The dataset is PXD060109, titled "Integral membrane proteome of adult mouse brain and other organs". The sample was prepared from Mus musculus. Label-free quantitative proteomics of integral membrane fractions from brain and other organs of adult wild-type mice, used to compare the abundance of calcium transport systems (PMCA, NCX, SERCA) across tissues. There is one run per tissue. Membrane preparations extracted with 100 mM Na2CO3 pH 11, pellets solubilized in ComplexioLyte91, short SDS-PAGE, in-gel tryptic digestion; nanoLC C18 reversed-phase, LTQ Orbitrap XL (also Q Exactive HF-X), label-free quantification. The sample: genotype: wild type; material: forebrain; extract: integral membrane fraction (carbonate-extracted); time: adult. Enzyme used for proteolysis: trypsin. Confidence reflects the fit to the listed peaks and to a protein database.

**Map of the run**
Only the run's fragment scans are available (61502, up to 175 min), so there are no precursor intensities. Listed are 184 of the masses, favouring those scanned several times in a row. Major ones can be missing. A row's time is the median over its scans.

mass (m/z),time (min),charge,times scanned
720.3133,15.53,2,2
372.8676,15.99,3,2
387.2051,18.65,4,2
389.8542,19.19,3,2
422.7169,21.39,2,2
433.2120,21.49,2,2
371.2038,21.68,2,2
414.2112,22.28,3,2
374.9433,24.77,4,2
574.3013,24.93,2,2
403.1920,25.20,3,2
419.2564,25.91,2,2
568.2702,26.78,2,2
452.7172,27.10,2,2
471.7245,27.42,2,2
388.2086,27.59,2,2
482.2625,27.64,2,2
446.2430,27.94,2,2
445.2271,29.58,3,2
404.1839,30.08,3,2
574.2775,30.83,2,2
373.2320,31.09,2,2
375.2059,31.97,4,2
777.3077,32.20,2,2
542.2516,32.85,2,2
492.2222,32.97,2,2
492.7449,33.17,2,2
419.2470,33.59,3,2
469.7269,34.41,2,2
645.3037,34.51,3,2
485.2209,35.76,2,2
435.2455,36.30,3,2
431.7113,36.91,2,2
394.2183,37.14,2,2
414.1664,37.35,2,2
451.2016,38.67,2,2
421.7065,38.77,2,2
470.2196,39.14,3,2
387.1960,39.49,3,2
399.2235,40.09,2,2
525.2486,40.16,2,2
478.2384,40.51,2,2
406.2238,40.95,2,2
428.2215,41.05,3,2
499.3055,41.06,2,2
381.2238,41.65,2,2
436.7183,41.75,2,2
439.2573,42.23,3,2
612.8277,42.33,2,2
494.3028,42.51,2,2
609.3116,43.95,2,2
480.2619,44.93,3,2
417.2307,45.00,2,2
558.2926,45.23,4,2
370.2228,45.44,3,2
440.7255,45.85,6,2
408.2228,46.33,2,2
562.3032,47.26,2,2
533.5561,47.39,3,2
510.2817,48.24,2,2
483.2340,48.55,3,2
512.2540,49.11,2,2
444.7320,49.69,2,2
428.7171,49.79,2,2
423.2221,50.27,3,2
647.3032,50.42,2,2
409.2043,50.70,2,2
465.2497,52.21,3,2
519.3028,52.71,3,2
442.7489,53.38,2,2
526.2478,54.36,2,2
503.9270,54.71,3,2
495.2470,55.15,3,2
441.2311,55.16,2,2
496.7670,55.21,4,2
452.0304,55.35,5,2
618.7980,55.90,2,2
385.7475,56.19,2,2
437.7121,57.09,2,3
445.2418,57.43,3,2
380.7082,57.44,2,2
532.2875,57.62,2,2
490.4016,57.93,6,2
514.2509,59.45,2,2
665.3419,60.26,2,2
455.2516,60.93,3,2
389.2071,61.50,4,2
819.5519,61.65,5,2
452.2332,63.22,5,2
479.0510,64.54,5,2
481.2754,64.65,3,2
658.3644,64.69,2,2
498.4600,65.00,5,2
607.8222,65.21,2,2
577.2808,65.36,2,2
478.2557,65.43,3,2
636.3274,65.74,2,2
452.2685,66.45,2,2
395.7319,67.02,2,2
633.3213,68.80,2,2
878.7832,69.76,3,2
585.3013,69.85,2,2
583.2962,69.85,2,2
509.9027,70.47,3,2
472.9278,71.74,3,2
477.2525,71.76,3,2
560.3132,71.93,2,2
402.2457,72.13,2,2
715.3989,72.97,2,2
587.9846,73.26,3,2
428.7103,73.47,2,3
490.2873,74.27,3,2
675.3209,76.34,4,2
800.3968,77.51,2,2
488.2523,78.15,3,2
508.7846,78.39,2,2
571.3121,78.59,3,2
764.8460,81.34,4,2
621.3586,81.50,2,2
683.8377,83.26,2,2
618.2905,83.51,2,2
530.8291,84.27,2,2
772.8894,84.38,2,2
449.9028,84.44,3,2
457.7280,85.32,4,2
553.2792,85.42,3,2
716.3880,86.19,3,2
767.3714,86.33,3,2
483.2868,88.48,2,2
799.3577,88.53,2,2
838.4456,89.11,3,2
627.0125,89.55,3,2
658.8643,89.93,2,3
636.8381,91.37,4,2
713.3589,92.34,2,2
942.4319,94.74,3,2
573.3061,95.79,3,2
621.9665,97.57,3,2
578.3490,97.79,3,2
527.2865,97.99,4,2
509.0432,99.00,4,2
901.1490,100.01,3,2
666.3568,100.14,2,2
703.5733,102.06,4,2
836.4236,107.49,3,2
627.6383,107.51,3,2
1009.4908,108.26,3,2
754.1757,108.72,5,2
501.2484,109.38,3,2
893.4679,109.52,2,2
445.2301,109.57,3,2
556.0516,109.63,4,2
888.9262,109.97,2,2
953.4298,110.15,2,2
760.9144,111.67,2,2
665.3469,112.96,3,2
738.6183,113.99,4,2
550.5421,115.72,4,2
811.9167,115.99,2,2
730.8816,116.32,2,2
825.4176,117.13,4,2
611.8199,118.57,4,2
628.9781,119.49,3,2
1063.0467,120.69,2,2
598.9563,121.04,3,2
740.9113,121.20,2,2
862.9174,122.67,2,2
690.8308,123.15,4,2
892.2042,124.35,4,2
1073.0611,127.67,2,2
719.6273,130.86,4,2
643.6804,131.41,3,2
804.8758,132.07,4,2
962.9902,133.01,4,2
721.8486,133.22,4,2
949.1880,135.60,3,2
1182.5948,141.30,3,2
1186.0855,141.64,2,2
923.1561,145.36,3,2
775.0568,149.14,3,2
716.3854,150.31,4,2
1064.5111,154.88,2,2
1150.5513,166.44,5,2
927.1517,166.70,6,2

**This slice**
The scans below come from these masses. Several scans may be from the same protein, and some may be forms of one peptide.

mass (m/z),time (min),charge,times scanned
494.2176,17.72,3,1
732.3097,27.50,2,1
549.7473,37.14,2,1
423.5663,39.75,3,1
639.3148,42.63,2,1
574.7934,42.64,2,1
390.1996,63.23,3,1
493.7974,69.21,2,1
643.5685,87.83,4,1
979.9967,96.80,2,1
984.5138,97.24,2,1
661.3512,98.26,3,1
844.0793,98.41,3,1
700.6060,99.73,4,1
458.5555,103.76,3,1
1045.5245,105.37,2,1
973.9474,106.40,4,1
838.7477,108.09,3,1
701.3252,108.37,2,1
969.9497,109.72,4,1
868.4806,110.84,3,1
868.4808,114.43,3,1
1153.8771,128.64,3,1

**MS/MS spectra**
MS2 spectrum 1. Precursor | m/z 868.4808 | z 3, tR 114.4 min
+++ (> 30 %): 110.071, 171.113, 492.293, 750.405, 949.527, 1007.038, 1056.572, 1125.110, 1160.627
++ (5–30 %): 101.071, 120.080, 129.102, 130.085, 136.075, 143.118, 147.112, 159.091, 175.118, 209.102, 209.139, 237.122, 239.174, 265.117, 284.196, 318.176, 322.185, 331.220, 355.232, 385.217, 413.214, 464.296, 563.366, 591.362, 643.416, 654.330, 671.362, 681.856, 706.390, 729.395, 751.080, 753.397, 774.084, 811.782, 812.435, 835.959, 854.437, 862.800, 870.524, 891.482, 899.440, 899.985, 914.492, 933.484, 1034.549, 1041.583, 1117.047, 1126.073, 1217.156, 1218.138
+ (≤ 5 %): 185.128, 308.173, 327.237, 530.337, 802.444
Assigned peaks: 175.118 y1 +R | 331.220 y2 +R | 671.362 y6 | 1041.583 y10 | 835.959 y16^2 | 899.985 y17^2 +Q | 949.527 y18^2 +V | 1007.038 y19^2 +D | 1056.572 y20^2 +V | 1125.110 y21^2 +H | 1160.627 y22^2 +A | 774.084 y22^3 | 1217.156 y23^2 +L | 811.782 y23^3 | 171.113 b2 +AV | 284.196 b3 +L | 355.232 b4 +A | 492.293 b5 +H | 591.362 b6 +V | 706.390 b7 +D | 1034.549 b10 +VQT | 654.330 y6-NH3 | 753.397 y7-NH3 | 854.437 y8-NH3 | 891.482 y17-NH3^2 | 143.118 a2 | 327.237 a4 | 464.296 a5 | 563.366 a6 | 862.800 p-NH3^3 | 185.128 internal LA | 209.102 internal AH | 308.173 internal AHV | 322.185 internal LAH | 101.071 immonium Q | 110.071 immonium H
Candidate: AVLAHVDVQTLSSQLAVTVGPGERR
Confidence: very strong, 99%

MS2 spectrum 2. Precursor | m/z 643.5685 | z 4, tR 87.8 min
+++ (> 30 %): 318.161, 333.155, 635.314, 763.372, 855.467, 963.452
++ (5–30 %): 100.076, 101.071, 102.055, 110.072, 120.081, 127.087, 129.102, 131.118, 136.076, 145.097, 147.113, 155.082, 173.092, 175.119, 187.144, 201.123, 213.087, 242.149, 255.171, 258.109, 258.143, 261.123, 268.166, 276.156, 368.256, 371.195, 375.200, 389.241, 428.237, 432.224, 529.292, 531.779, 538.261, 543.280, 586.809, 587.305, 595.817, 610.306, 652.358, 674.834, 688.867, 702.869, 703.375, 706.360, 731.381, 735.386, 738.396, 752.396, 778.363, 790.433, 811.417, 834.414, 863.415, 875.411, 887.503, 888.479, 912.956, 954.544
Assigned peaks: no ion series assigned
Candidate: unknown

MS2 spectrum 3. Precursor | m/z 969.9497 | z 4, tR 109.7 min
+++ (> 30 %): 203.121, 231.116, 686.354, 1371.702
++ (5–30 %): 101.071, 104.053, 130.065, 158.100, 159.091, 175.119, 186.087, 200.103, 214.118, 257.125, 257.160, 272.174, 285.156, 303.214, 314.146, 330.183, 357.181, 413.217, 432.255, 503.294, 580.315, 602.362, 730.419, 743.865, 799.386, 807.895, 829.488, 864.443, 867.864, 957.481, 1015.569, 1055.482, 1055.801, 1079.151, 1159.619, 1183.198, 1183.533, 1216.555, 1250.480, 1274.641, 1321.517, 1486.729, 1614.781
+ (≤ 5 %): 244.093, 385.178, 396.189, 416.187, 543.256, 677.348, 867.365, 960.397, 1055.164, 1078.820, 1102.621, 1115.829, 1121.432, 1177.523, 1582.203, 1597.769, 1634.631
Assigned peaks: 175.119 y1 +R | 303.214 y2 +K | 432.255 y3 +E | 503.294 y4 +A | 602.362 y5 +V | 730.419 y6 +Q | 829.488 y7 +V | 1015.569 y8 +W | 1159.619 y10 +GS | 580.315 y10^2 | 1274.641 y11 +D | 1371.702 y12 +P | 686.354 y12^2 | 1486.729 y13 +D | 743.865 y13^2 | 1614.781 y14 +Q | 807.895 y14^2 | 864.443 y15^2 +I | 957.481 y16^2 +W | 1582.203 y28^2 | 1078.820 y29^3 +A | 1183.198 y33^3 | 231.116 b2 +MV | 330.183 b3 +V | 677.348 y12-H2O^2 | 1597.769 y14-NH3 | 799.386 y14-NH3^2 | 203.121 a2 | 186.087 internal GGA | 200.103 internal AQ | 214.118 internal VGG | 244.093 internal QD | 257.125 internal GAQ | 285.156 internal VGGA | 314.146 internal GGAQ | 543.256 internal WIQD | 101.071 immonium Q | 104.053 immonium M | 159.091 immonium W | 1079.151 y29^3 13C | 1183.533 y33^3 13C
Candidate: MVVGGAQAGDSGTYHC(cam)TAAEWIQDPDGSWVQVAEKR
Confidence: very strong, 99%

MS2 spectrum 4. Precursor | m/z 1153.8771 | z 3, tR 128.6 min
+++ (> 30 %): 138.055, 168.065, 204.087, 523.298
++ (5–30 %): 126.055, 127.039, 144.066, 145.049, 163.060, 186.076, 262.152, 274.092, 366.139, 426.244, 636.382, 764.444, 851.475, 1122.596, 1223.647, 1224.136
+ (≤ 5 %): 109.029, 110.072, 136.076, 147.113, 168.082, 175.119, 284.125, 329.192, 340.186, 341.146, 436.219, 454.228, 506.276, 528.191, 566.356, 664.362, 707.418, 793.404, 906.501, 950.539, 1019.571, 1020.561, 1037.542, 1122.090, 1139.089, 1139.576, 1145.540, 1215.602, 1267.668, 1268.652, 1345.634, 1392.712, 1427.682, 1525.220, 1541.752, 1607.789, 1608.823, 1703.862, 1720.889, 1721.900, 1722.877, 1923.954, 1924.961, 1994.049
Assigned peaks: 175.119 y1 +R | 329.192 y3 +PG | 426.244 y4 +P | 523.298 y5 +P | 262.152 y5^2 | 636.382 y6 +L | 707.418 y7 +A | 764.444 y8 +G | 851.475 y9 +S | 950.539 y10 +V | 454.228 b5 | 664.362 b7 +PL | 793.404 b8 +E | 906.501 b9 +L | 1019.571 b10 +L | 1392.712 b13 +C(cam)NV | 1607.789 b16 +SGA | 1720.889 b17 +L | 506.276 y5-NH3 | 436.219 b5-H2O | 1703.862 b17-NH3 | 1994.049 b20-H2O | 138.055 oxonium HexNAc fragment | 144.066 oxonium HexNAc fragment | 168.065 oxonium HexNAc-2H2O | 186.076 oxonium HexNAc-H2O | 204.087 oxonium HexNAc | 366.139 oxonium HexHexNAc | 528.191 oxonium Hex2HexNAc | 1122.090 Y0^2 | 1223.647 Y1^2 | 284.125 internal PGE | 340.186 internal EPL | 341.146 internal GPGE | 566.356 internal PLELL | 1721.900 b17 13C
Candidate: IGPGEPLELLC(cam)NVSGALPPPGR plus an N-glycan near 1216 Da; its composition is open
Confidence: strong, 90%

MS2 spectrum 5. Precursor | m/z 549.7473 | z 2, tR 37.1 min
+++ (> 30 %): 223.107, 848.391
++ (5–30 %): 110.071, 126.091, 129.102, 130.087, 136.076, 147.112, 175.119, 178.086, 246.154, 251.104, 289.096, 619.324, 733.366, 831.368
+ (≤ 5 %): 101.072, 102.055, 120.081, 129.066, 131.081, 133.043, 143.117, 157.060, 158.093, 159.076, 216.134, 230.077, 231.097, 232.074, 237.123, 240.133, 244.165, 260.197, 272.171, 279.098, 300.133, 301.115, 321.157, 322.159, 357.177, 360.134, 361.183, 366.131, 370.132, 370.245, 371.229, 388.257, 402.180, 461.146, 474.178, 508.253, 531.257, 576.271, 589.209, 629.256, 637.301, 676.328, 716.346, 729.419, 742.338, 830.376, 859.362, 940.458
Assigned peaks: 147.112 y1 +K | 260.197 y2 +I | 388.257 y3 +Q | 619.324 y5 +AC(cam) | 733.366 y6 +N | 848.391 y7 +D | 251.104 b2 +SY | 366.131 b3 +D | 129.102 y1-H2O | 130.087 y1-NH3 | 370.245 y3-H2O | 371.229 y3-NH3 | 531.257 y4-NH3 | 716.346 y6-NH3 | 830.376 y7-H2O | 831.368 y7-NH3 | 223.107 a2 | 230.077 internal DN | 232.074 internal AC(cam) | 279.098 internal YD | 289.096 internal C(cam)Q | 301.115 internal DNA | 360.134 internal AC(cam)Q | 402.180 internal C(cam)QI | 461.146 internal DNAC(cam) | 474.178 internal NAC(cam)Q | 101.072 immonium Q | 133.043 immonium C(cam) | 136.076 immonium Y
Candidate: SYDNAC(cam)QIK
Confidence: very strong, 99%

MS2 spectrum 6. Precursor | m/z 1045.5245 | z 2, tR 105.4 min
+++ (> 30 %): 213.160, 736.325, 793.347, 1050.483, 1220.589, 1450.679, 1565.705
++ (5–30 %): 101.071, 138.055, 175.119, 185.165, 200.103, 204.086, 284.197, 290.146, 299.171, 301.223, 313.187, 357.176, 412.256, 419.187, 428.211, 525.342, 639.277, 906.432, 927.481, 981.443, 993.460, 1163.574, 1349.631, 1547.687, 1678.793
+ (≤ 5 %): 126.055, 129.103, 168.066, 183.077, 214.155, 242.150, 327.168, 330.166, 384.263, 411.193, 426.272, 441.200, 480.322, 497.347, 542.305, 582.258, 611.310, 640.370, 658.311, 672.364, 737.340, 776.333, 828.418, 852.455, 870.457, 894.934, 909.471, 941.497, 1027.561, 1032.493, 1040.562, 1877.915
Assigned peaks: 175.119 y1 +R | 290.146 y2 +D | 419.187 y3 +E | 582.258 y4 +Y | 639.277 y5 +G | 736.325 y6 +P | 793.347 y7 +G | 906.432 y8 +L | 993.460 y9 +S | 1050.483 y10 +G | 1163.574 y11 +I | 1220.589 y12 +G | 1349.631 y13 +E | 1450.679 y14 +T | 1565.705 y15 +D | 1678.793 y16 +L | 213.160 b2 +LV | 284.197 b3 +A | 412.256 b4 +Q | 525.342 b5 +L | 640.370 b6 +D | 870.457 b8 +TE | 927.481 b9 +G | 1040.562 b10 +I | 1547.687 y15-H2O | 852.455 b8-H2O | 909.471 b9-H2O | 185.165 a2 | 384.263 a4 | 497.347 a5 | 200.103 internal AQ | 214.155 internal QL-CO | 242.150 internal QL | 299.171 internal VAQ | 313.187 internal AQL | 330.166 internal LDT | 357.176 internal QLD | 428.211 internal AQLD | 101.071 immonium Q
Candidate: LVAQLDTEGIGSLGPGYEDR
Confidence: very strong, 99%

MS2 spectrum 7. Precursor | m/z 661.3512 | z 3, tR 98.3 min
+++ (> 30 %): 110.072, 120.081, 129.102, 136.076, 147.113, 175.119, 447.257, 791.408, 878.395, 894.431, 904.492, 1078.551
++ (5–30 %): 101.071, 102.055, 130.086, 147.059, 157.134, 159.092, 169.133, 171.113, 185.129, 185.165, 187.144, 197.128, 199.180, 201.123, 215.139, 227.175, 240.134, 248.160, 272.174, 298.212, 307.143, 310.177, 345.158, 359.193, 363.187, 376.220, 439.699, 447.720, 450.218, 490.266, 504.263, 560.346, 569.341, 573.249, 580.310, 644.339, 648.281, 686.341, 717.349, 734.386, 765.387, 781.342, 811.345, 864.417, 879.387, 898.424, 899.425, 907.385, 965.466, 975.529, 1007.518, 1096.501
Assigned peaks: 147.113 y1 +K | 248.160 y2 +T | 376.220 y3 +Q | 447.257 y4 +A | 560.346 y5 +L | 734.386 y6 +C(pam) | 791.408 y7 +G | 904.492 y8 +L | 975.529 y9 +A | 215.139 b2 +LT | 580.310 b5 +VHE | 765.387 b7 +GQ | 894.431 b8 +E | 447.720 b8^2 | 1007.518 b9 +L | 504.263 b9^2 | 1078.551 b10 +A | 129.102 y1-H2O | 130.086 y1-NH3 | 359.193 y3-NH3 | 197.128 b2-H2O | 187.144 a2 | 157.134 internal LA-CO | 171.113 internal LG | 185.129 internal LA | 201.123 internal TV | 298.212 internal LAL | 345.158 internal LGC(pam) | 101.071 immonium Q | 102.055 immonium E | 110.072 immonium H
Candidate: LTVHEGQELALGC(pam)LAQTK
Confidence: strong, 90%

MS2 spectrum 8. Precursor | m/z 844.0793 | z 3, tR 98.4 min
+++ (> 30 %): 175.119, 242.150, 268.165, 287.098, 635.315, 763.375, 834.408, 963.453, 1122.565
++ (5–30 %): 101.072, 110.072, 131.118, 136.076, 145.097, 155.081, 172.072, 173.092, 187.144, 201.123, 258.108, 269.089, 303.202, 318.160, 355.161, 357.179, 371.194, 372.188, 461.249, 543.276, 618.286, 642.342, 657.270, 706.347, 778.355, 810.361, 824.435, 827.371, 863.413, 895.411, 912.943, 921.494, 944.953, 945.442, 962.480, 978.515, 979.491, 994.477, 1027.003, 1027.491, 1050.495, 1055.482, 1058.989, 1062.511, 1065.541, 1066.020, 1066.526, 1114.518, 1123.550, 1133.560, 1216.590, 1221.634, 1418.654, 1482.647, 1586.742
Assigned peaks: 175.119 y1 +R | 635.315 y5 | 318.160 y5^2 | 706.347 y6 +A | 763.375 y7 +G | 834.408 y8 +A | 963.453 y9 +E | 1062.511 y10 +V | 1133.560 y11 +A | 1482.647 y14 +SDM(ox) | 810.361 y15^2 +H | 895.411 y17^2 +GL | 944.953 y18^2 +V | 994.477 y19^2 +V | 1058.989 y20^2 +E | 173.092 b2 +AT | 543.276 b5 +LQE | 642.342 b6 +V | 912.943 b18^2 | 618.286 y5-NH3 | 945.442 y9-H2O | 1216.590 y12-CH4SO | 1418.654 y14-CH4SO | 778.355 y15-CH4SO^2 | 863.413 y17-CH4SO^2 | 962.480 y19-CH4SO^2 | 1027.003 y20-CH4SO^2 | 1050.495 y20-NH3^2 | 1114.518 y21-NH3^2 | 155.081 b2-H2O | 268.165 b3-H2O | 145.097 a2 | 242.150 internal LQ | 258.108 internal QE | 357.179 internal QEV | 371.194 internal LQE | 101.072 immonium Q | 110.072 immonium H | 136.076 immonium Y
Candidate: ATLQEVVGLHSDM(ox)AVEAGAPYAER
Confidence: very strong, 99%

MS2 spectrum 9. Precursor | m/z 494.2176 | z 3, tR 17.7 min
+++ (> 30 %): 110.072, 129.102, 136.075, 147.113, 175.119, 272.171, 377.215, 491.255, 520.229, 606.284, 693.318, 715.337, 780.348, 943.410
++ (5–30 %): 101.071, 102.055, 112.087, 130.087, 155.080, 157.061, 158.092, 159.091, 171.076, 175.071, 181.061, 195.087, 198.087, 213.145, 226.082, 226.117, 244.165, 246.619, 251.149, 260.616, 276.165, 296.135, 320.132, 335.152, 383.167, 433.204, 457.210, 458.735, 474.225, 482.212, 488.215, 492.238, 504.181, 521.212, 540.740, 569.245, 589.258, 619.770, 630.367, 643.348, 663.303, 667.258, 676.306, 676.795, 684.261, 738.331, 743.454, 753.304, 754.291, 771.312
Assigned peaks: 175.119 y1 +R | 276.165 y2 +T | 377.215 y3 +T | 491.255 y4 +N | 606.284 y5 +D | 693.318 y6 +S | 780.348 y7 +S | 943.410 y8 +Y | 540.740 y9^2 +H | 569.245 y10^2 +G | 619.770 y11^2 +T | 676.795 y12^2 +N | 158.092 y1-NH3 | 474.225 y4-NH3 | 589.258 y5-NH3 | 226.082 b2-NH3 | 383.167 b4-H2O | 520.229 b5-H2O | 521.212 b5-NH3 | 260.616 b5-H2O^2 | 771.312 b7-NH3 | 101.071 a1 | 488.215 p-H2O^3 | 157.061 internal SS-H2O | 175.071 internal SS | 195.087 internal GH | 296.135 internal TGH | 110.072 immonium H | 112.087 immonium R-NH3 | 136.075 immonium Y
Candidate: QNTGHYSSDNTTR
Confidence: very strong, 99%

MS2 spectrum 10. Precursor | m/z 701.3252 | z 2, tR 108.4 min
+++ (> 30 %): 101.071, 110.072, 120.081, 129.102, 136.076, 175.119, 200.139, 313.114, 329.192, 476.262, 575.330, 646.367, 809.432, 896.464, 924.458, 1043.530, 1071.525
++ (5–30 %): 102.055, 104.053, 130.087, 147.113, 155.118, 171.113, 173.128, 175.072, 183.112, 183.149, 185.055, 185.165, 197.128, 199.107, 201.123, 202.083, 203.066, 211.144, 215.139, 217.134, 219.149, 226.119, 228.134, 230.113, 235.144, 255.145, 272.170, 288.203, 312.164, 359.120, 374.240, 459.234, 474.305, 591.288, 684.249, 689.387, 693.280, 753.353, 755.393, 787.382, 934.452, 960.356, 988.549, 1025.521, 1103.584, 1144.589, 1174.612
Assigned peaks: 175.119 y1 +R | 272.170 y2 +P | 329.192 y3 +G | 476.262 y4 +F | 575.330 y5 +V | 646.367 y6 +A | 809.432 y7 +Y | 924.458 y8 +S(fo) | 1071.525 y9 +F | 203.066 b2 +DS | 255.145 y2-NH3 | 312.164 y3-NH3 | 459.234 y4-NH3 | 591.288 y10-H2O^2 | 185.055 b2-H2O | 313.114 b3-H2O | 175.072 a2 | 171.113 internal AV | 101.071 immonium Q | 120.081 immonium F | 136.076 immonium Y
Candidate: DSQFS(fo)YAVFGPR
Confidence: moderate, 80%
Alternative assignments: something else - very weak, 20%

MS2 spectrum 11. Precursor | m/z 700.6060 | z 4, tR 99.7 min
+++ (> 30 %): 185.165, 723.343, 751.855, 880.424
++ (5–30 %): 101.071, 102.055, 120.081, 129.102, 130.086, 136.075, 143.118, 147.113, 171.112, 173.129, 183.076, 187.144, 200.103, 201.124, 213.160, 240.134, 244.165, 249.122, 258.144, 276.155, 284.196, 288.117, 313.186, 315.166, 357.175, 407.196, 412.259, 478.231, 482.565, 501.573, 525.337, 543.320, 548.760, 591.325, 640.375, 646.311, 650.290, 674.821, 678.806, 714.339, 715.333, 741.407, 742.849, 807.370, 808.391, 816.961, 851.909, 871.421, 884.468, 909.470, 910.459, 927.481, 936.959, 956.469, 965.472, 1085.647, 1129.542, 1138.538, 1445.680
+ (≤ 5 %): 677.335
Against scan 6, the neutral mass is about 709.36 Da heavier. Recurring here: that scan's b2, b3, b4, b5, b6 and b9. Shifted by that mass: scan 6's y1 to 884.468 (y7 here), y6 to 1445.680 (y12 here).
Assigned peaks: 147.113 y1 +K | 276.155 y2 +E | 407.196 y3 +M | 478.231 y4 +A | 591.325 y5 +I | 884.468 y7 +RH | 646.311 y10^2 +YED | 674.821 y11^2 +G | 1445.680 y12 +P | 723.343 y12^2 | 482.565 y12^3 | 751.855 y13^2 +G | 501.573 y13^3 | 808.391 y14^2 +L | 851.909 y15^2 +S | 880.424 y16^2 +G | 936.959 y17^2 +I | 965.472 y18^2 +G | 213.160 b2 +LV | 284.196 b3 +A | 412.259 b4 +Q | 525.337 b5 +L | 640.375 b6 +D | 741.407 b7 +T | 927.481 b9 +EG | 129.102 y1-H2O | 130.086 y1-NH3 | 258.144 y2-H2O | 714.339 y12-H2O^2 | 742.849 y13-H2O^2 | 871.421 y16-H2O^2 | 956.469 y18-H2O^2 | 1129.542 y21-NH3^2 | 909.470 b9-H2O | 910.459 b9-NH3 | 185.165 a2 | 143.118 internal VA-CO | 171.112 internal VA | 173.129 internal SL-CO | 200.103 internal AQ | 201.124 internal SL | 288.117 internal TEG | 313.186 internal AQL | 315.166 internal GIGS | 357.175 internal QLD | 101.071 immonium Q | 102.055 immonium E | 136.075 immonium Y
Candidate: LVAQLDTEGIGSLGPGYEDRHIAMEK
Confidence: very strong, 99%

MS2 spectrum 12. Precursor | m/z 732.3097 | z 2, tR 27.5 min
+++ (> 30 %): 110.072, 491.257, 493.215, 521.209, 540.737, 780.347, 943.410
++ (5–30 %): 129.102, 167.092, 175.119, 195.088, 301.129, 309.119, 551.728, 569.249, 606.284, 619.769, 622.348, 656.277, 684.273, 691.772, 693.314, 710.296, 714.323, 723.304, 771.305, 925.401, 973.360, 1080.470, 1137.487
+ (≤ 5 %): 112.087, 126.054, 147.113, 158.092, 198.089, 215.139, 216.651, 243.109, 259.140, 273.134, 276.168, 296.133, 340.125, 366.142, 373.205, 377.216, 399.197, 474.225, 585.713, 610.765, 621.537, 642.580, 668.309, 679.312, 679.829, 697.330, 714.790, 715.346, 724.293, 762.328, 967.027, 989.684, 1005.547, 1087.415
Relative to scan 9, this peptide measures about 17.03 Da lighter. Recurring here: that scan's y4, y5, y6, y7, y8, y9^2, y10^2 and y11^2.
Assigned peaks: 175.119 y1 +R | 276.168 y2 +T | 377.216 y3 +T | 491.257 y4 +N | 606.284 y5 +D | 693.314 y6 +S | 780.347 y7 +S | 943.410 y8 +Y | 1080.470 y9 +H | 540.737 y9^2 | 1137.487 y10 +G | 569.249 y10^2 | 619.769 y11^2 +T | 521.209 b5 | 684.273 b6 +Y | 771.305 b7 +S | 973.360 b9 +SD | 1087.415 b10 +N | 158.092 y1-NH3 | 259.140 y2-NH3 | 474.225 y4-NH3 | 925.401 y8-H2O | 610.765 y11-H2O^2 | 309.119 b3-H2O | 366.142 b4-H2O | 198.089 a2 | 493.215 a5 | 656.277 a6 | 723.304 p-H2O^2 | 167.092 internal GH-CO | 195.088 internal GH | 273.134 internal HY-CO | 296.133 internal TGH | 301.129 internal HY | 110.072 immonium H | 112.087 immonium R-NH3
Candidate: (pyro)-QNTGHYSSDNTTR
Confidence: very strong, 99%

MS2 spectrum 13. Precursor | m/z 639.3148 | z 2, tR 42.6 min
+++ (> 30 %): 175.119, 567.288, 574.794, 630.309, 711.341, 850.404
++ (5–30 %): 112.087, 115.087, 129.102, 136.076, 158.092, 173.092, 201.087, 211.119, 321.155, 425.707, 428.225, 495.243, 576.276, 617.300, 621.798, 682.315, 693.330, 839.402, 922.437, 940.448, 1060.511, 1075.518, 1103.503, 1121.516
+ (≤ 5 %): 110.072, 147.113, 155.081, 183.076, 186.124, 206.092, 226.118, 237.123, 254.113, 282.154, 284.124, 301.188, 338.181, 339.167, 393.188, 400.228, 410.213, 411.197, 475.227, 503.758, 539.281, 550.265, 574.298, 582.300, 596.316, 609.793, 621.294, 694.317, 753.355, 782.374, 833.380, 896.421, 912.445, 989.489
Assigned peaks: 175.119 y1 +R | 338.181 y2 +Y | 567.288 y5 +AGT | 682.315 y6 +D | 753.355 y7 +A | 850.404 y8 +P | 425.707 y8^2 | 503.758 y9^2 +R | 539.281 y10^2 +A | 574.794 y11^2 +A | 201.087 b2 +EA | 428.225 b4 +AR | 596.316 b6 +PA | 711.341 b7 +D | 782.374 b8 +A | 839.402 b9 +G | 940.448 b10 +T | 1103.503 b11 +Y | 158.092 y1-NH3 | 321.155 y2-NH3 | 550.265 y5-NH3 | 833.380 y8-NH3 | 989.489 y9-NH3 | 495.243 y9-NH3^2 | 1060.511 y10-NH3 | 183.076 b2-H2O | 254.113 b3-H2O | 410.213 b4-H2O | 411.197 b4-NH3 | 693.330 b7-H2O | 694.317 b7-NH3 | 922.437 b10-H2O | 173.092 a2 | 400.228 a4 | 1075.518 a11 | 630.309 p-H2O^2 | 284.124 internal PAD | 112.087 immonium R-NH3 | 136.076 immonium Y
Candidate: EAARPADAGTYR
Confidence: very strong, 99%

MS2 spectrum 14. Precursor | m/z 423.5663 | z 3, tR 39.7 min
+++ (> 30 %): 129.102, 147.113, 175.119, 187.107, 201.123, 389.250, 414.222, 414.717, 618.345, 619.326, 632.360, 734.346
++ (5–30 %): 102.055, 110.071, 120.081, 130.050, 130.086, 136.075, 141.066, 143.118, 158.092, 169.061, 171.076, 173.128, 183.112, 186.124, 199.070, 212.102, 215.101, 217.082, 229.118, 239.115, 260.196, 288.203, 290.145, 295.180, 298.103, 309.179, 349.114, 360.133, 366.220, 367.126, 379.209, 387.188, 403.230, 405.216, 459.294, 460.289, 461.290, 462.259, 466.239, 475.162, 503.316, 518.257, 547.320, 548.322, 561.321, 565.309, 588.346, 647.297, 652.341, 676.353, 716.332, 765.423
Assigned peaks: 175.119 y1 +R | 379.209 y3 +FG | 466.239 y4 +S | 565.309 y5 +V | 652.341 y6 +S | 765.423 y7 +L | 309.179 b5^2 | 158.092 y1-NH3 | 110.071 immonium H | 120.081 immonium F
Candidate: KHTHLSVSFGR
Confidence: strong, 90%

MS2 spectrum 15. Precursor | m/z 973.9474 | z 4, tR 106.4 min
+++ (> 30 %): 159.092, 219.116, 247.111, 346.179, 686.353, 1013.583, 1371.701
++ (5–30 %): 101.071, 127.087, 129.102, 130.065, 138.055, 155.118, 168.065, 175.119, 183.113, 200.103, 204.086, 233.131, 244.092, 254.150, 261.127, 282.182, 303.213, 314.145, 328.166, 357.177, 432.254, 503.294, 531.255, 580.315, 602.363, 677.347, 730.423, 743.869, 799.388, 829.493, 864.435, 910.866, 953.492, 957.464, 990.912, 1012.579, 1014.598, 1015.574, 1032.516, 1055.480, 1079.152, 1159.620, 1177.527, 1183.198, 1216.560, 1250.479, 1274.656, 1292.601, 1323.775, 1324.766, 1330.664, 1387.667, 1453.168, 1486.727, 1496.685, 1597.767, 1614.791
Relative to scan 3, this peptide measures about 15.99 Da heavier. Shared peaks include scan 3's y11, y12, y12^2, y13, y13^2, y14, y15^2 and y33^3. Moved by the same mass: that scan's b2 to 247.111, b3 to 346.179.
Assigned peaks: 175.119 y1 +R | 303.213 y2 +K | 432.254 y3 +E | 503.294 y4 +A | 602.363 y5 +V | 730.423 y6 +Q | 829.493 y7 +V | 1015.574 y8 +W | 1159.620 y10 +GS | 580.315 y10^2 | 1274.656 y11 +D | 1371.701 y12 +P | 686.353 y12^2 | 1486.727 y13 +D | 743.869 y13^2 | 1614.791 y14 +Q | 864.435 y15^2 +I | 1183.198 y33^3 | 247.111 b2 +M(ox)V | 346.179 b3 +V | 531.255 b6 +GGA | 677.347 y12-H2O^2 | 1597.767 y14-NH3 | 799.388 y14-NH3^2 | 183.113 b2-CH4SO | 282.182 b3-CH4SO | 328.166 b3-H2O | 219.116 a2 | 200.103 internal AQ | 244.092 internal QD | 314.145 internal GGAQ | 357.177 internal IQD | 101.071 immonium Q | 159.092 immonium W
Candidate: M(ox)VVGGAQAGDSGTYHC(cam)TAAEWIQDPDGSWVQVAEKR
Confidence: very strong, 99%

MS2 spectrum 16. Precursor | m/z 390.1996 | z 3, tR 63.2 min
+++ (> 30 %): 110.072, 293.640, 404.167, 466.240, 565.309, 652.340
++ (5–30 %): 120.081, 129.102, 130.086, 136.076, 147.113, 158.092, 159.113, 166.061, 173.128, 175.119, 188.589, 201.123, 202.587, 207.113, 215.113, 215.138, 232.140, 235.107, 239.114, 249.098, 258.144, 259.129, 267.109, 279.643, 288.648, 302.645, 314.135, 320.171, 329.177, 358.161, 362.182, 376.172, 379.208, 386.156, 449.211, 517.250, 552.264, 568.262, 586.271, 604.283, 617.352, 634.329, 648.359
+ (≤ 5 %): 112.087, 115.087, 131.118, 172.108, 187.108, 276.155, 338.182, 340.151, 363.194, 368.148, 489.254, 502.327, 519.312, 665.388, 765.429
Compared with scan 14, this peptide measures about 100.10 Da lighter. Shared peaks include scan 14's y1, y3, y4, y5, y6 and y7. Shifted by that mass, divided by the ion's charge: scan 14's b5^2 to 259.129 (b4^2 here).
Assigned peaks: 175.119 y1 +R | 232.140 y2 +G | 379.208 y3 +F | 466.240 y4 +S | 565.309 y5 +V | 652.340 y6 +S | 765.429 y7 +L | 166.061 b1 +(fo)-H | 267.109 b2 +T | 404.167 b3 +H | 202.587 b3^2 | 517.250 b4 +L | 259.129 b4^2 | 604.283 b5 +S | 302.645 b5^2 | 158.092 y1-NH3 | 215.113 y2-NH3 | 362.182 y3-NH3 | 449.211 y4-NH3 | 634.329 y6-H2O | 249.098 b2-H2O | 386.156 b3-H2O | 586.271 b5-H2O | 293.640 b5-H2O^2 | 239.114 a2 | 376.172 a3 | 489.254 a4 | 159.113 internal SV-CO | 173.128 internal LS-CO | 187.108 internal SV | 201.123 internal LS | 207.113 internal SF-CO | 235.107 internal SF | 320.171 internal HLS-H2O | 338.182 internal HLS | 110.072 immonium H | 112.087 immonium R-NH3 | 120.081 immonium F
Candidate: (fo)-HTHLSVSFGR
Confidence: strong, 90%

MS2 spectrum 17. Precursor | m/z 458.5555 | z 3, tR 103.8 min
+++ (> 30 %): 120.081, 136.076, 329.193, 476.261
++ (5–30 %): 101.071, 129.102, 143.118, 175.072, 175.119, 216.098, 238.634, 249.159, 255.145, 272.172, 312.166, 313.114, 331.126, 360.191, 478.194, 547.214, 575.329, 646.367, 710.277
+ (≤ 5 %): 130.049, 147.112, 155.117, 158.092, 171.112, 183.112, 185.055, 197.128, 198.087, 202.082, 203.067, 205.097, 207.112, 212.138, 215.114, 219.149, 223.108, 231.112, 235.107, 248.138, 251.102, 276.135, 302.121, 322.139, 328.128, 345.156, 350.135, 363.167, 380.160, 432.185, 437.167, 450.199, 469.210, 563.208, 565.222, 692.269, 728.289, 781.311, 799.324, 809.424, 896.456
Assigned peaks: 175.119 y1 +R | 272.172 y2 +P | 329.193 y3 +G | 476.261 y4 +F | 238.634 y4^2 | 575.329 y5 +V | 646.367 y6 +A | 809.424 y7 +Y | 896.456 y8 +S | 203.067 b2 +DS | 331.126 b3 +Q | 478.194 b4 +F | 565.222 b5 +S | 728.289 b6 +Y | 799.324 b7 +A | 158.092 y1-NH3 | 255.145 y2-NH3 | 312.166 y3-NH3 | 185.055 b2-H2O | 313.114 b3-H2O | 547.214 b5-H2O | 710.277 b6-H2O | 781.311 b7-H2O | 175.072 a2 | 450.199 a4 | 143.118 internal AV-CO | 171.112 internal AV | 198.087 internal SQ-H2O | 205.097 internal FG | 207.112 internal FS-CO | 216.098 internal SQ | 223.108 internal SY-CO | 235.107 internal FS | 248.138 internal QF-CO | 251.102 internal SY | 276.135 internal QF | 322.139 internal SYA | 345.156 internal SQF-H2O | 363.167 internal SQF | 469.210 internal FSYA | 101.071 immonium Q | 120.081 immonium F | 136.076 immonium Y
Candidate: DSQFSYAVFGPR
Confidence: very strong, 99%

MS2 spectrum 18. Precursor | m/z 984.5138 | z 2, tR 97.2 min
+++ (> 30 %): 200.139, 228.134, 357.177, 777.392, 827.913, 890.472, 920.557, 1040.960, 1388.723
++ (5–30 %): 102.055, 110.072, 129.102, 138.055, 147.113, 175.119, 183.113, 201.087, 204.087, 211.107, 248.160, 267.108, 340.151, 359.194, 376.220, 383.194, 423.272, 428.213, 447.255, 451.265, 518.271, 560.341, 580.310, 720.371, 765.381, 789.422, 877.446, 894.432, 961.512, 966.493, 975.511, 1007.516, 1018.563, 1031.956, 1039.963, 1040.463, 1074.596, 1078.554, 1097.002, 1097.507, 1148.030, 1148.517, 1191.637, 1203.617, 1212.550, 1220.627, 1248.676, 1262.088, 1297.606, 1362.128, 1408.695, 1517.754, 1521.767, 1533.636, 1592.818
Relative to scan 7, this peptide measures about 14.02 Da lighter. The peaks in common include that scan's b8, b9, b10, y1, y2, y3, y4 and y5. Shifted by that mass: scan 7's y6 to 720.371, y7 to 777.392, y8 to 890.472, y9 to 961.512.
Assigned peaks: 147.113 y1 +K | 248.160 y2 +T | 376.220 y3 +Q | 447.255 y4 +A | 560.341 y5 +L | 720.371 y6 +C(cam) | 777.392 y7 +G | 890.472 y8 +L | 961.512 y9 +A | 1074.596 y10 +L | 1388.723 y13 +GQE | 1517.754 y14 +E | 827.913 y15^2 +H | 877.446 y16^2 +V | 451.265 b4 | 580.310 b5 +E | 765.381 b7 +GQ | 894.432 b8 +E | 1007.516 b9 +L | 1078.554 b10 +A | 1191.637 b11 +L | 1248.676 b12 +G | 1408.695 b13 +C(cam) | 1521.767 b14 +L | 1592.818 b15 +A | 129.102 y1-H2O | 359.194 y3-NH3 | 423.272 a4 | 975.511 p-H2O^2 | 267.108 internal HE | 428.213 internal GQEL | 102.055 immonium E | 110.072 immonium H
Candidate: LTVHEGQELALGC(cam)LAQTK
Confidence: very strong, 99%

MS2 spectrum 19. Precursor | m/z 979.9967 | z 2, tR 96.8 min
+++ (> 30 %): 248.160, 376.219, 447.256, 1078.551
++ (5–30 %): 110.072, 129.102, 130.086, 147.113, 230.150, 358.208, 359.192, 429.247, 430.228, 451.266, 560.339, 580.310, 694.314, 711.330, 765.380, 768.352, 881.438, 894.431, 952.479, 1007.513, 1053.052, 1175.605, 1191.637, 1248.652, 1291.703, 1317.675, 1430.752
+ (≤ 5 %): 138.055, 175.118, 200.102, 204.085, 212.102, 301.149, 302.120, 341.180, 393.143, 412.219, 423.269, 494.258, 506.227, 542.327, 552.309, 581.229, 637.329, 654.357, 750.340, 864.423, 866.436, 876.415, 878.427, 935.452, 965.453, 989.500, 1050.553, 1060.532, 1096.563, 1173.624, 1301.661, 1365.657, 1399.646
Against scan 18, this peptide measures about 9.03 Da lighter. The peaks in common include scan 18's b10, b11, b12, y1, y2, y3, y4 and y5. Moved by the same mass: that scan's b13 to 1399.646, y6 to 711.330, y7 to 768.352, y8 to 881.438, y9 to 952.479.
Assigned peaks: 147.113 y1 +K | 248.160 y2 +T | 376.219 y3 +Q | 447.256 y4 +A | 560.339 y5 +L | 711.330 y6 +C(triox) | 768.352 y7 +G | 881.438 y8 +L | 952.479 y9 +A | 451.266 b4 | 580.310 b5 +E | 637.329 b6 +G | 894.431 b8 +QE | 1007.513 b9 +L | 1078.551 b10 +A | 1191.637 b11 +L | 1248.652 b12 +G | 1399.646 b13 +C(triox) | 129.102 y1-H2O | 130.086 y1-NH3 | 230.150 y2-H2O | 358.208 y3-H2O | 359.192 y3-NH3 | 429.247 y4-H2O | 430.228 y4-NH3 | 542.327 y5-H2O | 750.340 y7-H2O | 935.452 y9-NH3 | 876.415 b8-H2O | 989.500 b9-H2O | 1060.532 b10-H2O | 1173.624 b11-H2O | 423.269 a4 | 552.309 a5 | 866.436 a8 | 1050.553 a10 | 200.102 internal AQ | 301.149 internal AQT | 393.143 internal ALGC(triox) | 110.072 immonium H
Candidate: LTVHEGQELALGC(triox)LAQTK
Confidence: strong, 90%

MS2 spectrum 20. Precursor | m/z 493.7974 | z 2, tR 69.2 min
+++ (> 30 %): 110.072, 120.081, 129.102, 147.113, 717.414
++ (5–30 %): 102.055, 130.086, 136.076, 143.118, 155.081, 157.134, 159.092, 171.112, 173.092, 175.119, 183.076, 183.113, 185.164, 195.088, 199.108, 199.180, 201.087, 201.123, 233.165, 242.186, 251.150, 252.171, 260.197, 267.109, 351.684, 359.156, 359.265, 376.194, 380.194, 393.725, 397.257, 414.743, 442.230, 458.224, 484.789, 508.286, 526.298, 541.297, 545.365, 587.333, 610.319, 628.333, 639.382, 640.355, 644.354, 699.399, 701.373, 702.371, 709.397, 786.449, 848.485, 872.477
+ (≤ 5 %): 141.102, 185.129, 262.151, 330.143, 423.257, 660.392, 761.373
Assigned peaks: 147.113 y1 +K | 260.197 y2 +L | 359.265 y3 +V | 545.365 y5 +SV | 660.392 y6 +D | 717.414 y7 +G | 423.257 y8^2 +K | 442.230 b4 | 628.333 b6 +SV | 129.102 y1-H2O | 130.086 y1-NH3 | 699.399 y7-H2O | 414.743 y8-NH3^2 | 252.171 b2-H2O | 610.319 b6-H2O | 242.186 a2 | 484.789 p-H2O^2 | 359.156 internal GDSV
Candidate: (fo)-LKGDSVVLK
Confidence: strong, 90%

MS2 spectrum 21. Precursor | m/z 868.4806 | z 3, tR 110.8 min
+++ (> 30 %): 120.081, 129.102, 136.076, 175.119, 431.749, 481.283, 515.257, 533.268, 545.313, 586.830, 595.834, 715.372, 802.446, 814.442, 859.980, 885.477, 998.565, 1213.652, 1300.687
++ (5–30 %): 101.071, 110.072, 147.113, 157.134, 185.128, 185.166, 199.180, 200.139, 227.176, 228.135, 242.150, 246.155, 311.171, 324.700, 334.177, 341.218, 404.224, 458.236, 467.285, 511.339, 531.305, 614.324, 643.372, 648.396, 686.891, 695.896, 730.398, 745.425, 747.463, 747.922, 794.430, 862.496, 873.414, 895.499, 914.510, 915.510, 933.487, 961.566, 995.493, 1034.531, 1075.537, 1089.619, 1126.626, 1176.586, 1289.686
Assigned peaks: 175.119 y1 +R | 458.236 y4 +PGE | 515.257 y5 +G | 614.324 y6 +V | 715.372 y7 +T | 814.442 y8 +V | 885.477 y9 +A | 998.565 y10 +L | 1126.626 y11 +Q | 1213.652 y12 +S | 1300.687 y13 +S | 511.339 b5 | 648.396 b6 +H | 324.700 b6^2 | 747.463 b7 +V | 862.496 b8 +D | 431.749 b8^2 | 961.566 b9 +V | 481.283 b9^2 | 1089.619 b10 +Q | 545.313 b10^2 | 595.834 b11^2 +T | 695.896 b13^2 +LS | 859.980 b16^2 +SQL | 895.499 b17^2 +A | 586.830 b11-H2O^2 | 643.372 b12-H2O^2 | 686.891 b13-H2O^2 | 730.398 b14-H2O^2 | 794.430 b15-H2O^2 | 157.134 internal LA-CO | 185.128 internal LA | 200.139 internal VQ-CO | 228.135 internal VQ | 242.150 internal QL | 311.171 internal VGPG | 101.071 immonium Q | 110.072 immonium H
Candidate: RAVLAHVDVQTLSSQLAVTVGPGER
Confidence: very strong, 99%

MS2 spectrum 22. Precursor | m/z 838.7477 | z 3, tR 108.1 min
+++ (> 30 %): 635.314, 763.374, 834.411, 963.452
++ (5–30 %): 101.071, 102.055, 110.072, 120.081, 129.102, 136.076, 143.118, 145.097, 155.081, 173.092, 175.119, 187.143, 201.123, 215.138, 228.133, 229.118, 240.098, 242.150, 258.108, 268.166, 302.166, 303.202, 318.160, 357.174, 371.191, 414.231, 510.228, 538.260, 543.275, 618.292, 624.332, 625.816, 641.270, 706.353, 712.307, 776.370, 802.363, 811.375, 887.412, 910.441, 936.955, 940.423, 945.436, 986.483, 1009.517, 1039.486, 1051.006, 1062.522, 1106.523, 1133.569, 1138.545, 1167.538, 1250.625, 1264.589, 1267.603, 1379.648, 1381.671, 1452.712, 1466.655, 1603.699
Against scan 8, the neutral mass is about 15.99 Da lighter. Shared peaks include scan 8's y5, y5^2, y6, y7, y8, y9, y10 and y11. Shifted by that mass, divided by the ion's charge: that scan's y14 to 1466.655, y15^2 to 802.363, y17^2 to 887.412, y18^2 to 936.955, y19^2 to 986.483.
Assigned peaks: 175.119 y1 +R | 538.260 y4 +YAE | 635.314 y5 +P | 318.160 y5^2 | 706.353 y6 +A | 763.374 y7 +G | 834.411 y8 +A | 963.452 y9 +E | 1062.522 y10 +V | 1133.569 y11 +A | 1264.589 y12 +M | 1466.655 y14 +SD | 1603.699 y15 +H | 802.363 y15^2 | 887.412 y17^2 +GL | 936.955 y18^2 +V | 986.483 y19^2 +V | 1051.006 y20^2 +E | 173.092 b2 +AT | 414.231 b4 +LQ | 543.275 b5 +E | 1250.625 b12 | 625.816 b12^2 | 1381.671 b13 +M | 1452.712 b14 +A | 618.292 y5-NH3 | 945.436 y9-H2O | 1106.523 y21-NH3^2 | 155.081 b2-H2O | 268.166 b3-H2O | 624.332 b6-H2O | 145.097 a2 | 187.143 internal TL-CO | 201.123 internal EV-CO | 215.138 internal TL | 229.118 internal EV | 240.098 internal QE-H2O | 242.150 internal LQ | 258.108 internal QE | 357.174 internal QEV | 371.191 internal LQE | 101.071 immonium Q | 102.055 immonium E | 110.072 immonium H | 136.076 immonium Y
Candidate: ATLQEVVGLHSDMAVEAGAPYAER
Confidence: very strong, 99%

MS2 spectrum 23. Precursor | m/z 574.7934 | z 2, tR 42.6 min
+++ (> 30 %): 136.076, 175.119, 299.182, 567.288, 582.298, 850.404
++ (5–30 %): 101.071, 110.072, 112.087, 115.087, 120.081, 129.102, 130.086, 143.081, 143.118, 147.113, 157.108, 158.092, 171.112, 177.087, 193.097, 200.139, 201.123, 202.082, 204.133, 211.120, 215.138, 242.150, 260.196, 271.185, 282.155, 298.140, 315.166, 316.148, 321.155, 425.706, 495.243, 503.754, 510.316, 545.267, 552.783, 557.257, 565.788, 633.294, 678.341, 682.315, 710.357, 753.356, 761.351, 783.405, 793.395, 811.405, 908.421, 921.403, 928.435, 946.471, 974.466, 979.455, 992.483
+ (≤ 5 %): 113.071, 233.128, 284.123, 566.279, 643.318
Compared with scan 13, the neutral mass is about 129.04 Da lighter. The peaks in common include scan 13's y1, y5, y6, y7, y8, y8^2 and y9^2. Shifted by that mass: scan 13's b4 to 299.182 (b3 here), b7 to 582.298 (b6 here), b9 to 710.357 (b8 here), b10 to 811.405 (b9 here), b11 to 974.466 (b10 here).
Assigned peaks: 175.119 y1 +R | 567.288 y5 | 682.315 y6 +D | 753.356 y7 +A | 850.404 y8 +P | 425.706 y8^2 | 503.754 y9^2 +R | 143.081 b2 +AA | 299.182 b3 +R | 582.298 b6 +PAD | 710.357 b8 +AG | 811.405 b9 +T | 974.466 b10 +Y | 157.108 y1-H2O | 158.092 y1-NH3 | 321.155 y2-NH3 | 495.243 y9-NH3^2 | 282.155 b3-NH3 | 793.395 b9-H2O | 115.087 a2 | 271.185 a3 | 783.405 a9 | 946.471 a10 | 565.788 p-H2O^2 | 566.279 p-NH3^2 | 284.123 internal PAD | 112.087 immonium R-NH3 | 136.076 immonium Y
Candidate: AARPADAGTYR
Confidence: very strong, 99%

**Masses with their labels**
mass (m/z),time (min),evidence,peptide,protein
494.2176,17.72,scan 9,QNTGHYSSDNTTR,Tmeff2
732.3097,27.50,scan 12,(pyro)-QNTGHYSSDNTTR,Tmeff2
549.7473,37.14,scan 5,SYDNAC(cam)QIK,Tmeff2
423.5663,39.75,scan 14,KHTHLSVSFGR,Igsf8
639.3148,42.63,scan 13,EAARPADAGTYR,Igsf8
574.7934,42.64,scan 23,AARPADAGTYR,Igsf8
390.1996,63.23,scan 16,(fo)-HTHLSVSFGR,Igsf8
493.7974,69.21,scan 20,(fo)-LKGDSVVLK,Igsf8
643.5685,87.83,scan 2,not assigned,-
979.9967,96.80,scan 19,LTVHEGQELALGC(triox)LAQTK,Igsf8
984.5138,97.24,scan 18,LTVHEGQELALGC(cam)LAQTK,Igsf8
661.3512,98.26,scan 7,LTVHEGQELALGC(pam)LAQTK,Igsf8
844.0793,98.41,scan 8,ATLQEVVGLHSDM(ox)AVEAGAPYAER,a variant or close relative of Igsf8
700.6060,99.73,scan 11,LVAQLDTEGIGSLGPGYEDRHIAMEK,Igsf8
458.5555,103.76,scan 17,DSQFSYAVFGPR,Igsf8
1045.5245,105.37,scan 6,LVAQLDTEGIGSLGPGYEDR,Igsf8
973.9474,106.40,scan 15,M(ox)VVGGAQAGDSGTYHC(cam)TAAEWIQDPDGSWVQVAEKR,Igsf8
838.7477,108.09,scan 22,ATLQEVVGLHSDMAVEAGAPYAER,a variant or close relative of Igsf8
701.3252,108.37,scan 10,DSQFS(fo)YAVFGPR (uncertain),"Igsf8, if the peptide is right"
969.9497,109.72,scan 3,MVVGGAQAGDSGTYHC(cam)TAAEWIQDPDGSWVQVAEKR,Igsf8
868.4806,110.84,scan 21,RAVLAHVDVQTLSSQLAVTVGPGER,Igsf8
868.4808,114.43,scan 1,AVLAHVDVQTLSSQLAVTVGPGERR,Igsf8
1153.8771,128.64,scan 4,IGPGEPLELLC(cam)NVSGALPPPGR plus an N-glycan near 1216 Da; its composition is open,Igsf8

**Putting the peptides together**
- Scans 1, 3, 4, 6, 7, 8, 11, 13, 14, 15, 16, 17, 18, 19, 20, 21, 22 and 23: 14 peptides of Immunoglobulin superfamily member 8 (Igsf8, Q8R366) or of its close relatives. Scan 10 may belong here too.
- Scans 5, 9 and 12: 2 peptides of Tomoregulin-2 (Tmeff2, Q9QYM9). These scans cover residues 201-209 and 356-368 of its 374 residues.